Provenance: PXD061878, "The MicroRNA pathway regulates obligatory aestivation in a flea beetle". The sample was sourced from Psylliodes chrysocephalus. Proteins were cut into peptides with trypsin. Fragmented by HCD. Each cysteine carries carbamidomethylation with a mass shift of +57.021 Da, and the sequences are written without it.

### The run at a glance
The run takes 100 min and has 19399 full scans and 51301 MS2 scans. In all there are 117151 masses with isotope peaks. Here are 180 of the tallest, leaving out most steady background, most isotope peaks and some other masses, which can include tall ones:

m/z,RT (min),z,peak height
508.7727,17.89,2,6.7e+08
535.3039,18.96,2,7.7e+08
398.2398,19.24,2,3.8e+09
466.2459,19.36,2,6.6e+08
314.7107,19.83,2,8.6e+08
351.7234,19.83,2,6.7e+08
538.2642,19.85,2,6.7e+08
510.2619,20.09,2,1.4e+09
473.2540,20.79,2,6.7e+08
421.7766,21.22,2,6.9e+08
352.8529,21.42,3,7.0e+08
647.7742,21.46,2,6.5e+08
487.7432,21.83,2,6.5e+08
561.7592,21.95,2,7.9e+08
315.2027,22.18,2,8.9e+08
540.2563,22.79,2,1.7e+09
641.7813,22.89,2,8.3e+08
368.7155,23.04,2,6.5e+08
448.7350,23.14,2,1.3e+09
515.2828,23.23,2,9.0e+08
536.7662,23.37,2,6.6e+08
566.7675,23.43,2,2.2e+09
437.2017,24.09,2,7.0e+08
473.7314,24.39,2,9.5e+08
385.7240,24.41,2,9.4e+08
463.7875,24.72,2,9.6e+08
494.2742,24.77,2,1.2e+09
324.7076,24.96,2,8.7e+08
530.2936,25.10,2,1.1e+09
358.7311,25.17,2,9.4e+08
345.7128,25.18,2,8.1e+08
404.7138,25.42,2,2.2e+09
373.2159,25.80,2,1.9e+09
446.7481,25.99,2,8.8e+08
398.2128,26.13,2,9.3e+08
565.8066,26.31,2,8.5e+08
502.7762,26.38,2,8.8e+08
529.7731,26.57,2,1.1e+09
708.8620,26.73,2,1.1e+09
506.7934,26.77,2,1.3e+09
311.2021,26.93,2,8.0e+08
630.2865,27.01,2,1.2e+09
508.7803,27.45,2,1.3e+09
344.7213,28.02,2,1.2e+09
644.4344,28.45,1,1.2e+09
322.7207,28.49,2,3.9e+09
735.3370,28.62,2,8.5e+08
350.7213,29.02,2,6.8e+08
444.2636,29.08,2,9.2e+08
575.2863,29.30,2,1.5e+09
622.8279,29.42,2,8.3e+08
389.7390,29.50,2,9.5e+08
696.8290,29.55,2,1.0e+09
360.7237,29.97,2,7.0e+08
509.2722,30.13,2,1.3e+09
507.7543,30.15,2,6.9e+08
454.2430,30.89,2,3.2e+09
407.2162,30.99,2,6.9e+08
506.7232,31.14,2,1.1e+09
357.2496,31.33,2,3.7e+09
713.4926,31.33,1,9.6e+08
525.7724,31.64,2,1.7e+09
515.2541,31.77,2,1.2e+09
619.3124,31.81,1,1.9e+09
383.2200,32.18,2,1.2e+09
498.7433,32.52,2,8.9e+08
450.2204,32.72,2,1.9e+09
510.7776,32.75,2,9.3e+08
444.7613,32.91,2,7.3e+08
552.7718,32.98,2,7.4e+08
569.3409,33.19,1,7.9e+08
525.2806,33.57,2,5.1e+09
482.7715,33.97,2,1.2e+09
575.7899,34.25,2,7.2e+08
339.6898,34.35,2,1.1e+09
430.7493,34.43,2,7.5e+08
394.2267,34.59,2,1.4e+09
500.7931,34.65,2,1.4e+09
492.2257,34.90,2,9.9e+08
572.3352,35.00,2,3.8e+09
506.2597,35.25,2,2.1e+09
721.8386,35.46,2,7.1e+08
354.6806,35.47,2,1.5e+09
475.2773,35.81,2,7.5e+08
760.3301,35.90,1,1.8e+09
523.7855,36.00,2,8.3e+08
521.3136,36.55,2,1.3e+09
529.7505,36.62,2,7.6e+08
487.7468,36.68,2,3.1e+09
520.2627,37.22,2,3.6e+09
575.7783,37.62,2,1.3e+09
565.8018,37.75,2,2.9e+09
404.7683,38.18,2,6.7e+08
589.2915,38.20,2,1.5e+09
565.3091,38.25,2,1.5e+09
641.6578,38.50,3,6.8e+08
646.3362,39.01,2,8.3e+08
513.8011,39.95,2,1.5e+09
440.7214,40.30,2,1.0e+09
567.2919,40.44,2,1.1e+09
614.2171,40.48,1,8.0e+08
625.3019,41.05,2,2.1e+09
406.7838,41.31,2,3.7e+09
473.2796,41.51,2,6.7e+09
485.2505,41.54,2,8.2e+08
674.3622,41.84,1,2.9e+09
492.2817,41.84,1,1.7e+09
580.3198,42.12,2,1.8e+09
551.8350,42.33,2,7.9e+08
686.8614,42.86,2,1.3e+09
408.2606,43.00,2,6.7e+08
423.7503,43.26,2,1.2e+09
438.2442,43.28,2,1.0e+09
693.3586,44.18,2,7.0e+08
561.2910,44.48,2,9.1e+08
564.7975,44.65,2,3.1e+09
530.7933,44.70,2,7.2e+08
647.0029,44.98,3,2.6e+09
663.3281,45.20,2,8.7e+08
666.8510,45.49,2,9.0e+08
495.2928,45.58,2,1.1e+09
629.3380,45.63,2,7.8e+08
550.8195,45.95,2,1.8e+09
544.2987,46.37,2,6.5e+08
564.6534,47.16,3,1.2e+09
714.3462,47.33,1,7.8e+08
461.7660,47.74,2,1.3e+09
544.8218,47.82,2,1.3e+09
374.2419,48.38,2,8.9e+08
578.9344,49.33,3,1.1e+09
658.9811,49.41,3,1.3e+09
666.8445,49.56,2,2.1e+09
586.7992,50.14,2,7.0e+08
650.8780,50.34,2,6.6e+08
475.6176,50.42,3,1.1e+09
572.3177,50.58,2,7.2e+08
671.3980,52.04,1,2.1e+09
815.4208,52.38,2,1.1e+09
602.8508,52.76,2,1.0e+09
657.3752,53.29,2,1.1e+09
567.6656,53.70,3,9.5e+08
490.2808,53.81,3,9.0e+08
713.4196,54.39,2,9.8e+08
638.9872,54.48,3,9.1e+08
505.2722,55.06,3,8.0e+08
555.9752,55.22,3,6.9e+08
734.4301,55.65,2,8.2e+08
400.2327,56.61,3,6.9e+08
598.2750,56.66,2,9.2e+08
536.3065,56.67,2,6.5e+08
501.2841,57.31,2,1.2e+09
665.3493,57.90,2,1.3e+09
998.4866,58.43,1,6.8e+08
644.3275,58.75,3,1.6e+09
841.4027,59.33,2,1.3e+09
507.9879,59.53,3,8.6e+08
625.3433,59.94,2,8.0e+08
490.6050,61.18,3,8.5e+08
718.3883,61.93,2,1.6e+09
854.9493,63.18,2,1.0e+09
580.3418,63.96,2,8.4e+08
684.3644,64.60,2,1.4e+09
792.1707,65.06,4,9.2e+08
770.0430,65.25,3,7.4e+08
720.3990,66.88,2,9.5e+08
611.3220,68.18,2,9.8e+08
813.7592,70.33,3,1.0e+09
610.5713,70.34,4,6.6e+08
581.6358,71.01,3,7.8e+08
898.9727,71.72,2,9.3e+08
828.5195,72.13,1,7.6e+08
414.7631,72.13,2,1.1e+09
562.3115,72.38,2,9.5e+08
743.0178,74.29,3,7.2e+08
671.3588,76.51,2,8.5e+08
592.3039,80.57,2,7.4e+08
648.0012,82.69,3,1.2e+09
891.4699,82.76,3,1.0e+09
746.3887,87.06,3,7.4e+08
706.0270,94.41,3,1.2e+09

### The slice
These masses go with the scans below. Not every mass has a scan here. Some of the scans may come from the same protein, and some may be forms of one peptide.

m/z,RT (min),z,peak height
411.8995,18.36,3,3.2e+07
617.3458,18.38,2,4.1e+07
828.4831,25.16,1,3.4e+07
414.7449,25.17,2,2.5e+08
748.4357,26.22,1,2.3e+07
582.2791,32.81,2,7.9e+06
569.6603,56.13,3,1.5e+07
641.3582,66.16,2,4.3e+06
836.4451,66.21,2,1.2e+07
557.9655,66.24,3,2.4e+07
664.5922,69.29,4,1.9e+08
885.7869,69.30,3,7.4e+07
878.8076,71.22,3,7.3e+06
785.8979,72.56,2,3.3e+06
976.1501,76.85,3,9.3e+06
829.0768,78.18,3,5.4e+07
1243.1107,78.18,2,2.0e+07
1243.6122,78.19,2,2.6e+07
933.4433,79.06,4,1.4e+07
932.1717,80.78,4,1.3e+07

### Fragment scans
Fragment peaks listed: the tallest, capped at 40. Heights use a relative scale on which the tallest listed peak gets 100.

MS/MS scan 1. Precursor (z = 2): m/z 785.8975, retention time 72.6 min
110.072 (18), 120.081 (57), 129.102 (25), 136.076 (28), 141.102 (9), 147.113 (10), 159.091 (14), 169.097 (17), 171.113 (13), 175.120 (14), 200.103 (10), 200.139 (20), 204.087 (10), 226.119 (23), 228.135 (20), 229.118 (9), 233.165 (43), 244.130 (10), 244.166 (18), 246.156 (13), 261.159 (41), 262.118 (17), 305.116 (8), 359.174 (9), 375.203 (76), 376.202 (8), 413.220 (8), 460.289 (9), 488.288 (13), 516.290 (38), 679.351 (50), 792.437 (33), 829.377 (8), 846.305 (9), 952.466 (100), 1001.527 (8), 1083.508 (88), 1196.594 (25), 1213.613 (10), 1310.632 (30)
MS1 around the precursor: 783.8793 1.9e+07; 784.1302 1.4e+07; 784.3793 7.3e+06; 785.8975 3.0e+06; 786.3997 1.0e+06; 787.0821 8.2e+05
Rank 1: LFNLMCLYGNVAR - very strong
From: RRM domain-containing protein (PSYICH_LOCUS335, A0A9P0CGZ6)
Peak identities: 120.081: imm. F; 136.076: imm. Y; 171.113: VA internal; 175.120: y1; 200.139: NL-CO internal; 228.135: NL internal; 233.165: a2; 246.156: y2; 261.159: b2; 262.118: FN internal; 359.174: NLM internal; 375.203: b3; 460.289: a4; 488.288: b4; 516.290: y5; 679.351: y6; 792.437: y7; 952.466: y8; 1083.508: y9; 1196.594: y10; 1310.632: y11

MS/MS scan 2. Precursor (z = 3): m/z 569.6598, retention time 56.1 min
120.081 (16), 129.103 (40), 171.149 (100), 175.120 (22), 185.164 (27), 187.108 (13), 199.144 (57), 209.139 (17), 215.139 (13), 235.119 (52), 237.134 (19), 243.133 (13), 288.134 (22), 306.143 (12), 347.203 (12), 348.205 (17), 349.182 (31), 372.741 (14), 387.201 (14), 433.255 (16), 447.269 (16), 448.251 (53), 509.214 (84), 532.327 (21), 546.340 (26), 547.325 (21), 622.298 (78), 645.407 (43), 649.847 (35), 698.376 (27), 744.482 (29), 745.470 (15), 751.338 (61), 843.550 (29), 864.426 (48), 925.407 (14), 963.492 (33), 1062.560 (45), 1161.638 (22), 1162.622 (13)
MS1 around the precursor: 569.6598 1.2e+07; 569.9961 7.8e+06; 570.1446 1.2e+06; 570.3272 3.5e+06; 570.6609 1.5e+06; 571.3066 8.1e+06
Rank 1: VVLPHVVVLELCSSR - very strong
From: TraB domain-containing protein (PSYICH_LOCUS5698, A0A9P0CMU8)
Peak identities: 171.149: a2; 175.120: y1; 199.144: b2; 209.139: HV-CO internal; 215.139: LE-CO internal; 235.119: PH internal; 237.134: HV internal; 243.133: LE internal; 348.205: LPH internal; 349.182: y3; 372.741: b7^2+; 433.255: PHVV internal; 447.269: VLPH internal; 509.214: y4; 532.327: PHVVV internal; 546.340: b5; 622.298: y5; 645.407: b6; 649.847: y11^2+; 698.376: y12^2+; 744.482: b7; 751.338: y6; 843.550: b8; 864.426: y7; 963.492: y8; 1062.560: y9; 1161.638: y10

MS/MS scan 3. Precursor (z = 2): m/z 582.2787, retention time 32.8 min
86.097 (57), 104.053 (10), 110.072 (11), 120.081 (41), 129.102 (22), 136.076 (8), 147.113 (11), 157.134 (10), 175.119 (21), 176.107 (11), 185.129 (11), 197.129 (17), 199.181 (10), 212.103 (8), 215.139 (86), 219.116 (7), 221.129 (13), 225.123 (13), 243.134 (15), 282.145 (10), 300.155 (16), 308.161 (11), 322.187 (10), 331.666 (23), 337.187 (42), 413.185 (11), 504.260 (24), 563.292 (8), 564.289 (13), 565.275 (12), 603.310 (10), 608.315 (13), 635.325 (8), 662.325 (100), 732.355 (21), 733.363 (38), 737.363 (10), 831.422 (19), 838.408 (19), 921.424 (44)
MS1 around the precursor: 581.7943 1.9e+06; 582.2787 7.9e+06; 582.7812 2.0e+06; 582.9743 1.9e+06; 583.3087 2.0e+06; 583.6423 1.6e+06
Rank 1: EIGMAPGGEFR - very strong
From: TraB domain-containing protein (PSYICH_LOCUS5698, A0A9P0CMU8)
Peak identities: 86.097: imm. L/I; 104.053: imm. M; 120.081: imm. F; 175.119: y1; 212.103: PGG internal; 215.139: a2; 225.123: b2-H2O; 243.134: b2; 282.145: b3-H2O; 300.155: b3; 322.187: y2; 331.666: y6^2+; 413.185: b4-H2O; 565.275: y5; 662.325: y6; 733.363: y7; 921.424: y9

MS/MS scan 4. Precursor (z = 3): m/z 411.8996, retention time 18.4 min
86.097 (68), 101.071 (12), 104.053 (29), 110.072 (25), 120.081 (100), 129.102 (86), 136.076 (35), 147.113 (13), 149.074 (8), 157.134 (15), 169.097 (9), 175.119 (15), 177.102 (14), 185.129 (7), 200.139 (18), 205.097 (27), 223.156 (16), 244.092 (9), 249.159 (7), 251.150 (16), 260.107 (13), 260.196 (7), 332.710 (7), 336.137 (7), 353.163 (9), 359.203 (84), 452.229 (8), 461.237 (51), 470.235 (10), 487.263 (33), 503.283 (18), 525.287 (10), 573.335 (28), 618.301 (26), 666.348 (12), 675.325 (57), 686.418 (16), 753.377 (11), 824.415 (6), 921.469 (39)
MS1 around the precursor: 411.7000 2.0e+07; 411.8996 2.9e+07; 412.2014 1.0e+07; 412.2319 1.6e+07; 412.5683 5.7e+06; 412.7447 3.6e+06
Rank 1: LAKPASYDQIK - very strong
From: Glyceraldehyde-3-phosphate dehydrogenase (PSYICH_LOCUS6819, A0A9P0CV10)
Peak identities: 86.097: imm. L/I; 101.071: imm. Q; 129.102: y1-H2O; 136.076: imm. Y; 147.113: y1; 157.134: a2; 185.129: b2; 260.196: y2; 452.229: y8-H2O^2+; 461.237: y8^2+; 503.283: y4; 525.287: y9^2+; 666.348: y5; 753.377: y6; 824.415: y7; 921.469: y8
Likely interfering peptide: FGMQPSR/2 at m/z 411.70, with 175.119: y1; 205.097: b2; 336.137: b3; 359.203: y3; 487.263: y4; 618.301: y5; 675.325: y6

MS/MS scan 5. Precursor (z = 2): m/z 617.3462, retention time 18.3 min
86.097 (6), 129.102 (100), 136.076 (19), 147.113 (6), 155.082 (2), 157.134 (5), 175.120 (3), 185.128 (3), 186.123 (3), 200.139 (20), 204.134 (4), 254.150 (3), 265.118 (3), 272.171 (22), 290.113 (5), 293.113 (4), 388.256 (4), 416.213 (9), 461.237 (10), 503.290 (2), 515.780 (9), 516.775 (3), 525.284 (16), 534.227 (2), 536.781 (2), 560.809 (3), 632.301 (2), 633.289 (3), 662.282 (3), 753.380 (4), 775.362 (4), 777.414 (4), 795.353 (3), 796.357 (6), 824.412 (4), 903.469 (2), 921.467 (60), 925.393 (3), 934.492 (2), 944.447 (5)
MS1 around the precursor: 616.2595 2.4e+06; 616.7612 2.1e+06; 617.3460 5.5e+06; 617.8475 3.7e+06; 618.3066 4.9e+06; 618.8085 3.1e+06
Same neutral mass as scan 4, at another charge and at about the same time. Shared peaks include scan 4's b2, y1, y6, y7, y8, y8^2+ and y9^2+.
Rank 1: LAKPASYDQIK - very strong
From: Glyceraldehyde-3-phosphate dehydrogenase (PSYICH_LOCUS6819, A0A9P0CV10)
Peak identities: 86.097: imm. L/I; 129.102: y1-H2O; 136.076: imm. Y; 147.113: y1; 157.134: a2; 185.128: b2; 388.256: y3; 461.237: y8^2+; 516.775: y9-NH3^2+; 525.284: y9^2+; 560.809: y10^2+; 662.282: PASYDQ internal; 753.380: y6; 824.412: y7; 921.467: y8

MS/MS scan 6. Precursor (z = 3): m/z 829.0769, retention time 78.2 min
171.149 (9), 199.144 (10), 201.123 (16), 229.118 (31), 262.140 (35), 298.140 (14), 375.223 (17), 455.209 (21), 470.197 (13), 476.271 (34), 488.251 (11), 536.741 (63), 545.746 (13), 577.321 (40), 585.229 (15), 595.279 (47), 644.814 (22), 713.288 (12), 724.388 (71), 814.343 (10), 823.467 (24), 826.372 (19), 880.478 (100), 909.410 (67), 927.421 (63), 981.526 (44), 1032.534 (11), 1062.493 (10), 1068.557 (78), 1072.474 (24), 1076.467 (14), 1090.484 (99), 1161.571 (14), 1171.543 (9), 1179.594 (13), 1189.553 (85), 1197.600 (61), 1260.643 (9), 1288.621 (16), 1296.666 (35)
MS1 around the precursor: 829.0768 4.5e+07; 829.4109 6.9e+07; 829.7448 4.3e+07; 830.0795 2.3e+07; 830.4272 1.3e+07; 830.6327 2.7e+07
Rank 1: IPWGEDGATYVVESTGVFTTIDK - very strong
From: Glyceraldehyde-3-phosphate dehydrogenase (PSYICH_LOCUS6819, A0A9P0CV10)
Peak identities: 171.149: VV-CO internal; 199.144: VV internal; 201.123: VE-CO internal; 229.118: VE internal; 262.140: y2; 375.223: y3; 476.271: y4; 577.321: y5; 585.229: PWGED internal; 724.388: y6; 826.372: b8; 880.478: y8; 909.410: b9-H2O; 927.421: b9; 981.526: y9; 1062.493: a10; 1068.557: y10; 1072.474: b10-H2O; 1090.484: b10; 1171.543: b11-H2O; 1179.594: y11-H2O; 1189.553: b11; 1197.600: y11; 1288.621: b12; 1296.666: y12

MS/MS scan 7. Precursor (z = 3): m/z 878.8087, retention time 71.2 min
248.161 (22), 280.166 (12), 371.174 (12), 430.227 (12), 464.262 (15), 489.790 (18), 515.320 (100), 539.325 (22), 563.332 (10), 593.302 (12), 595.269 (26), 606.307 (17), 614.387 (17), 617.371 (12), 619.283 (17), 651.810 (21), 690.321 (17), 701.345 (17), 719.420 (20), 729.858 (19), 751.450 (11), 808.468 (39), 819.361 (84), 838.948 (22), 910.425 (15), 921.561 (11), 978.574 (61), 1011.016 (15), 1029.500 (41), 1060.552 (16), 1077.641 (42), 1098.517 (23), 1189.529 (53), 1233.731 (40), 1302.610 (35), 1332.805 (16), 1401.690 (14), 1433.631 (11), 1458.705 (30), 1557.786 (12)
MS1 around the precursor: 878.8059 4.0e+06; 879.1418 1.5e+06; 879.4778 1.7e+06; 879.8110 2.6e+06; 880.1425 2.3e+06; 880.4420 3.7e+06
Rank 1: (pyro)-QALEGHAEPICIVGVVGIGHVPGITK - very strong
From: TraB domain-containing protein (PSYICH_LOCUS5698, A0A9P0CMU8)
Peak identities: 248.161: y2; 371.174: PIC internal; 489.790: y10^2+; 515.320: y5; 539.325: y11^2+; 595.269: b11^2+; 614.387: y6; 617.371: y13^2+; 619.283: b6; 651.810: b12^2+; 690.321: b7; 701.345: b13^2+; 729.858: b14^2+; 751.450: y7; 808.468: y8; 819.361: b8; 921.561: y9; 978.574: y10; 1011.016: b20^2+; 1029.500: b10; 1060.552: b21^2+; 1077.641: y11; 1189.529: b11; 1233.731: y13; 1302.610: b12; 1332.805: y14; 1401.690: b13; 1458.705: b14; 1557.786: b15

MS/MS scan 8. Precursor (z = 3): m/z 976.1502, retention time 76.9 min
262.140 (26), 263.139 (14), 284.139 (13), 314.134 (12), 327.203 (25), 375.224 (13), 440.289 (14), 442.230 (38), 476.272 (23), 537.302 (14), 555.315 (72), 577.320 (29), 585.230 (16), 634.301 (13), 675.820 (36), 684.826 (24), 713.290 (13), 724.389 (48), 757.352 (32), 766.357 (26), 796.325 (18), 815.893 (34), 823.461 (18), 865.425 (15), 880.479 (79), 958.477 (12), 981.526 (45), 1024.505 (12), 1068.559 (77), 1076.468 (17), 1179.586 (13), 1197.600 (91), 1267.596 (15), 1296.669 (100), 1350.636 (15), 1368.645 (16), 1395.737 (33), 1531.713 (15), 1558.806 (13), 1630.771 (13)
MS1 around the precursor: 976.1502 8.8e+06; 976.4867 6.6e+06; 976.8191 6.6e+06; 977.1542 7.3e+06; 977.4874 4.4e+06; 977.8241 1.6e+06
Against scan 6, this peptide measures about 441.22 Da heavier. The peaks in common include scan 6's y4, y5, y6, y8, y9, y10, y11 and y12. Moved by the same mass: that scan's b8 to 1267.596 (b12 here), b9 to 1368.645 (b13 here), b10 to 1531.713 (b14 here), b11 to 1630.771 (b15 here).
Rank 1: DPTKIPWGEDGATYVVESTGVFTTIDK - very strong
From: Glyceraldehyde-3-phosphate dehydrogenase (PSYICH_LOCUS6819, A0A9P0CV10)
Peak identities: 262.140: y2; 263.139: YV internal; 284.139: PW internal; 314.134: b3; 327.203: PTK internal; 375.224: y3; 440.289: PTKI internal; 442.230: b4; 476.272: y4; 537.302: b5-H2O; 555.315: b5; 577.320: y5; 585.230: PWGED internal; 634.301: b12^2+; 675.820: b13-H2O^2+; 684.826: b13^2+; 724.389: y6; 757.352: b14-H2O^2+; 766.357: b14^2+; 815.893: b15^2+; 823.461: y7; 865.425: b16^2+; 880.479: y8; 981.526: y9; 1024.505: b9; 1068.559: y10; 1179.586: y11-H2O; 1197.600: y11; 1267.596: b12; 1296.669: y12; 1350.636: b13-H2O; 1368.645: b13; 1395.737: y13; 1531.713: b14; 1558.806: y14; 1630.771: b15

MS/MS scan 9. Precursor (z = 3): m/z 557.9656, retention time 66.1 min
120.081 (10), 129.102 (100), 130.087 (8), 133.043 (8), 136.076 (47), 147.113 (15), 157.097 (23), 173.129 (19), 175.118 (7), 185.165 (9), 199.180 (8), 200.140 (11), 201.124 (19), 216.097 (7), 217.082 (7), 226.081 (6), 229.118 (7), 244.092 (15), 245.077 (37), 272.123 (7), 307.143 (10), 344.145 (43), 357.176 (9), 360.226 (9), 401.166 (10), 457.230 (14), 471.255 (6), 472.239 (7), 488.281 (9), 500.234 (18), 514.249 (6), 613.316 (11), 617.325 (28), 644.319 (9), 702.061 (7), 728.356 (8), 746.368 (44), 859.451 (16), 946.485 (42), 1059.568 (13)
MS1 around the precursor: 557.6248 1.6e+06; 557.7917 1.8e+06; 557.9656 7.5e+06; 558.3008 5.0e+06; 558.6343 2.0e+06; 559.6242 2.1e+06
Rank 1: GVDEVIISLEEQNVK - very strong
From: Copper transport protein ATOX1 (PSYICH_LOCUS1878, A0A9P0G3G7)
Peak identities: 129.102: a2; 130.087: y1-NH3; 147.113: y1; 157.097: b2; 173.129: IS-CO internal; 201.124: IS internal; 217.082: DE-CO internal; 229.118: EV internal; 245.077: DE internal; 272.123: b3; 344.145: VDE internal; 360.226: y3; 401.166: b4; 457.230: DEVI internal; 471.255: y4-NH3; 472.239: a5; 488.281: y4; 500.234: b5; 613.316: b6; 617.325: y5; 728.356: y6-H2O; 746.368: y6; 859.451: y7; 946.485: y8; 1059.568: y9

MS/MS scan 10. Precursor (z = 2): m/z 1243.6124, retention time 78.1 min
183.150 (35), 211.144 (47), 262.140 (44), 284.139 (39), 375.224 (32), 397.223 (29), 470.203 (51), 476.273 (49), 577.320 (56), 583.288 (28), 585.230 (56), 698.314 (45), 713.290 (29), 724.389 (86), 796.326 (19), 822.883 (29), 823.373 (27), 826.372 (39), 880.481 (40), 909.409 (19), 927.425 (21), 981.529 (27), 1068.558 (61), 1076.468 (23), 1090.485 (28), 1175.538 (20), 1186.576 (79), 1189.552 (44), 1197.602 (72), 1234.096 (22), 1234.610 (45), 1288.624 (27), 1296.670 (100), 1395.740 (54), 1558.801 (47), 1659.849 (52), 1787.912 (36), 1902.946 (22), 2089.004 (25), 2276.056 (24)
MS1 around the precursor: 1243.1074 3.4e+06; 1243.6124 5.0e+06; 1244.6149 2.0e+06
Rank 1: IPWGEDGATYVVESTGVFTTIDK with an M+1 precursor - very strong
From: Glyceraldehyde-3-phosphate dehydrogenase (PSYICH_LOCUS6819, A0A9P0CV10)
Peak identities: 183.150: a2; 211.144: b2; 262.140: y2; 284.139: PW internal; 375.224: y3; 397.223: b3; 470.203: PWGE internal; 476.273: y4; 577.320: y5; 583.288: b5; 585.230: PWGED internal; 698.314: b6; 724.389: y6; 826.372: b8; 880.481: y8; 909.409: b9-H2O; 927.425: b9; 981.529: y9; 1068.558: y10; 1090.485: b10; 1186.576: y22^2+; 1189.552: b11; 1197.602: y11; 1288.624: b12; 1296.670: y12; 1395.740: y13; 1558.801: y14; 1659.849: y15; 1787.912: y17; 1902.946: y18; 2089.004: y20

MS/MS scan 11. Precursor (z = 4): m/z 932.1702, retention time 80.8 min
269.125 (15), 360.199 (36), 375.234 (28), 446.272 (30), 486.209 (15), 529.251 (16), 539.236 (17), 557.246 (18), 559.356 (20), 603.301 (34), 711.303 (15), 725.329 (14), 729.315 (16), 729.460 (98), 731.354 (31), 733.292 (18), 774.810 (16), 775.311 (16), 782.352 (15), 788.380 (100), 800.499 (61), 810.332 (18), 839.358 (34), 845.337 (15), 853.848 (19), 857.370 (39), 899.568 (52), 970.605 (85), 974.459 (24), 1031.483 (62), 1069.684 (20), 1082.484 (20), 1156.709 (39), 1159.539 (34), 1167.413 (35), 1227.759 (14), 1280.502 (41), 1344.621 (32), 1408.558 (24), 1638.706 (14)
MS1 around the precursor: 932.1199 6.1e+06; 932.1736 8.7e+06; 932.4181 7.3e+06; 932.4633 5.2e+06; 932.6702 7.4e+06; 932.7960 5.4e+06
Rank 1: unidentified

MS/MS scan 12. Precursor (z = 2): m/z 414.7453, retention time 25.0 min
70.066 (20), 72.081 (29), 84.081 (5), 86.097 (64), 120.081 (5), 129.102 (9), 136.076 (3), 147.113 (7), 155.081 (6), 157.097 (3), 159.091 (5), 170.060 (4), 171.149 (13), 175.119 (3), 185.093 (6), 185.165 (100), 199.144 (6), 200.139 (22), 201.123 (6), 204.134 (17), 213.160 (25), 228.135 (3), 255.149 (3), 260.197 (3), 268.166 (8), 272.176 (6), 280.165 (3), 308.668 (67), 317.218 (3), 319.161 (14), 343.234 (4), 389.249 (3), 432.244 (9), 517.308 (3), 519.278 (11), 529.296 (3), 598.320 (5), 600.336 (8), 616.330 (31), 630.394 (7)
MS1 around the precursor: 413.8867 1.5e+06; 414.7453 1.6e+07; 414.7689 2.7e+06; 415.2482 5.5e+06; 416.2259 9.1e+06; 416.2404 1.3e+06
Rank 1: VIPSLN(deam)GK - very strong
From: Glyceraldehyde-3-phosphate dehydrogenase (PSYICH_LOCUS6819, A0A9P0CV10)
Peak identities: 70.066: imm. P; 72.081: imm. V; 84.081: imm. K-NH3; 86.097: imm. L/I; 129.102: y1-H2O; 147.113: y1; 157.097: PS-CO internal; 185.093: PS internal; 185.165: a2; 201.123: SL internal; 204.134: y2; 213.160: b2; 308.668: y6^2+; 319.161: y3; 432.244: y4; 519.278: y5; 598.320: y6-H2O; 616.330: y6

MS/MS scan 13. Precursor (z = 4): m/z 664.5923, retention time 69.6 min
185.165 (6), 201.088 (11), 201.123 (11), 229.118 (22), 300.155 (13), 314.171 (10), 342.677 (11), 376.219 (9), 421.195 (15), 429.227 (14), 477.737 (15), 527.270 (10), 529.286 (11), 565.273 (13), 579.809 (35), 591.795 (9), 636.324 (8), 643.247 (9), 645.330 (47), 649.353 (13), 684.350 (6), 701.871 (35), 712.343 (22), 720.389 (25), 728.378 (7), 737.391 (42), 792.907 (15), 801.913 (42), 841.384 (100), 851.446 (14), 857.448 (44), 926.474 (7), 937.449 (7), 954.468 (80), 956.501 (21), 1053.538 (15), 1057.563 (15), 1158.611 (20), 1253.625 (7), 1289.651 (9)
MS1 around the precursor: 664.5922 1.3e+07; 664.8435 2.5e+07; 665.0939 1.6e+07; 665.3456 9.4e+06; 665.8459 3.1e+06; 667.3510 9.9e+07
Rank 1: VVHDNFEIVEALMTTVHATTATQK - very strong
From: Glyceraldehyde-3-phosphate dehydrogenase (PSYICH_LOCUS6819, A0A9P0CV10)
Peak identities: 201.088: EA internal; 201.123: TV internal; 229.118: VE internal; 300.155: VEA internal; 314.171: EAL internal; 376.219: y3; 421.195: b7^2+; 429.227: y8^2+; 477.737: b8^2+; 527.270: b9^2+; 529.286: y10^2+; 565.273: b5; 579.809: y11^2+; 591.795: b10^2+; 636.324: y12-H2O^2+; 645.330: y12^2+; 649.353: y6; 684.350: a6; 701.871: y13^2+; 712.343: b6; 720.389: y7; 737.391: y14^2+; 792.907: y15-H2O^2+; 801.913: y15^2+; 841.384: b7; 851.446: y16^2+; 857.448: y8; 926.474: a8; 937.449: b8-NH3; 954.468: b8; 1053.538: b9; 1057.563: y10; 1158.611: y11; 1253.625: b11; 1289.651: y12

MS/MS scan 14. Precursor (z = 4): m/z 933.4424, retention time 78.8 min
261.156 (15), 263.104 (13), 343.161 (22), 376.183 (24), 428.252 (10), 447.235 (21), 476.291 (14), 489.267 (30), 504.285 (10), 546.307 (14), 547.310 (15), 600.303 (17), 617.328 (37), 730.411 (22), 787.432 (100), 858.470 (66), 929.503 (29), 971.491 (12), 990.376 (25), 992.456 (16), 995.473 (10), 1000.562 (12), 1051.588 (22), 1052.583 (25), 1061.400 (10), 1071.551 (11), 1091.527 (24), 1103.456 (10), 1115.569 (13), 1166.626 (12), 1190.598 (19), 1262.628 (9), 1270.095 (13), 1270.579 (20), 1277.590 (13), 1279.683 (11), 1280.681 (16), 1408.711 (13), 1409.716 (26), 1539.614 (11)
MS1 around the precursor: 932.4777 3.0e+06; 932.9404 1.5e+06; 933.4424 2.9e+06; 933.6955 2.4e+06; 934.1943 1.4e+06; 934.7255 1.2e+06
Rank 1: GILGYTEEEVVSSDFISDDHSSVFDAAAGIQLNDK with an M+2 precursor - strong
From: Glyceraldehyde-3-phosphate dehydrogenase (PSYICH_LOCUS6819, A0A9P0CV10)
Peak identities: 263.104: DF internal; 343.161: LND internal; 376.183: y3; 476.291: a5; 489.267: y4; 504.285: b5; 600.303: y5-NH3; 617.328: y5; 730.411: y6; 787.432: y7; 858.470: y8; 929.503: y9; 992.456: b9; 995.473: y19^2+; 1091.527: b10; 1115.569: y11; 1190.598: b11; 1262.628: y12; 1270.095: y24^2+

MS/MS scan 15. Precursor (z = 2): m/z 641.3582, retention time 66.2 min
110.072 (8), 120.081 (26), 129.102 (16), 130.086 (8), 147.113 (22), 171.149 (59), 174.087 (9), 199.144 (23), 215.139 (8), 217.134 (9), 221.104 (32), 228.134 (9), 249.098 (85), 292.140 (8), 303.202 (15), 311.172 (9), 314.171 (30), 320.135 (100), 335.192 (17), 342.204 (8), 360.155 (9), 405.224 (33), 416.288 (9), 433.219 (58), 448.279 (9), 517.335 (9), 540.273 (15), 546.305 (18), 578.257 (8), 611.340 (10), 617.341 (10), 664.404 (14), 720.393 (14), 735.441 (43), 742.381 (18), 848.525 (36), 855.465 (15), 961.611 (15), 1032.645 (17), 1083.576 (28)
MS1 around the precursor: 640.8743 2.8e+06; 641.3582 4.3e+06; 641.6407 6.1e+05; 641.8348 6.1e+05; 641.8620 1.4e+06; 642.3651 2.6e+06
Rank 1: VVDLIMYISTK - very strong
From: Glyceraldehyde-3-phosphate dehydrogenase (PSYICH_LOCUS6819, A0A9P0CV10)
Peak identities: 129.102: y1-H2O; 130.086: y1-NH3; 147.113: y1; 171.149: a2; 199.144: b2; 314.171: b3; 335.192: y3; 342.204: DLI internal; 448.279: y4; 611.340: y5; 742.381: y6; 855.465: y7; 1083.576: y9

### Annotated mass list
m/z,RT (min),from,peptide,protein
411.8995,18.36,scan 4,LAKPASYDQIK,Glyceraldehyde-3-phosphate dehydrogenase (A0A9P0CV10)
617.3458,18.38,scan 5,LAKPASYDQIK,Glyceraldehyde-3-phosphate dehydrogenase (A0A9P0CV10)
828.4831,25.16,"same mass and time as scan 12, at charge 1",VIPSLN(deam)GK,Glyceraldehyde-3-phosphate dehydrogenase (A0A9P0CV10)
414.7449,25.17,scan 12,VIPSLN(deam)GK,Glyceraldehyde-3-phosphate dehydrogenase (A0A9P0CV10)
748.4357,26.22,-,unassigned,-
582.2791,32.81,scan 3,EIGMAPGGEFR,TraB domain-containing protein (A0A9P0CMU8)
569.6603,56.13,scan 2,VVLPHVVVLELCSSR,TraB domain-containing protein (A0A9P0CMU8)
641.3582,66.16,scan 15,VVDLIMYISTK,Glyceraldehyde-3-phosphate dehydrogenase (A0A9P0CV10)
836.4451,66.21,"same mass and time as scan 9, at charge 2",GVDEVIISLEEQNVK,Copper transport protein ATOX1 (A0A9P0G3G7)
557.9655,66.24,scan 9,GVDEVIISLEEQNVK,Copper transport protein ATOX1 (A0A9P0G3G7)
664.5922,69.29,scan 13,VVHDNFEIVEALMTTVHATTATQK,Glyceraldehyde-3-phosphate dehydrogenase (A0A9P0CV10)
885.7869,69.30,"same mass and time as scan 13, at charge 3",VVHDNFEIVEALMTTVHATTATQK,Glyceraldehyde-3-phosphate dehydrogenase (A0A9P0CV10)
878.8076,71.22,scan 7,(pyro)-QALEGHAEPICIVGVVGIGHVPGITK,TraB domain-containing protein (A0A9P0CMU8)
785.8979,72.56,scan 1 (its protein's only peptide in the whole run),LFNLMCLYGNVAR,RRM domain-containing protein (A0A9P0CGZ6) (rests on one peptide)
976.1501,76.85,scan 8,DPTKIPWGEDGATYVVESTGVFTTIDK,Glyceraldehyde-3-phosphate dehydrogenase (A0A9P0CV10)
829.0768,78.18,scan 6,IPWGEDGATYVVESTGVFTTIDK,Glyceraldehyde-3-phosphate dehydrogenase (A0A9P0CV10)
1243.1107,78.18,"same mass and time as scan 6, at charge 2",IPWGEDGATYVVESTGVFTTIDK,Glyceraldehyde-3-phosphate dehydrogenase (A0A9P0CV10)
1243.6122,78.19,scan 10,IPWGEDGATYVVESTGVFTTIDK with an M+1 precursor,Glyceraldehyde-3-phosphate dehydrogenase (A0A9P0CV10)
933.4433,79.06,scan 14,GILGYTEEEVVSSDFISDDHSSVFDAAAGIQLNDK with an M+2 precursor,Glyceraldehyde-3-phosphate dehydrogenase (A0A9P0CV10)
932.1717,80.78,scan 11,unassigned,-

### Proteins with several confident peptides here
- Scans 2, 3 and 7: 3 peptides of TraB domain-containing protein (PSYICH_LOCUS5698, A0A9P0CMU8). These scans cover residues 97-111, 162-172 and 277-302 of its 380 residues.
- Scans 4, 5, 6, 8, 10, 12, 13, 14 and 15: 7 peptides of Glyceraldehyde-3-phosphate dehydrogenase (PSYICH_LOCUS6819, A0A9P0CV10). These scans cover residues 78-104, 160-183, 217-224, 246-256, 269-303 and 321-331 of its 333 residues.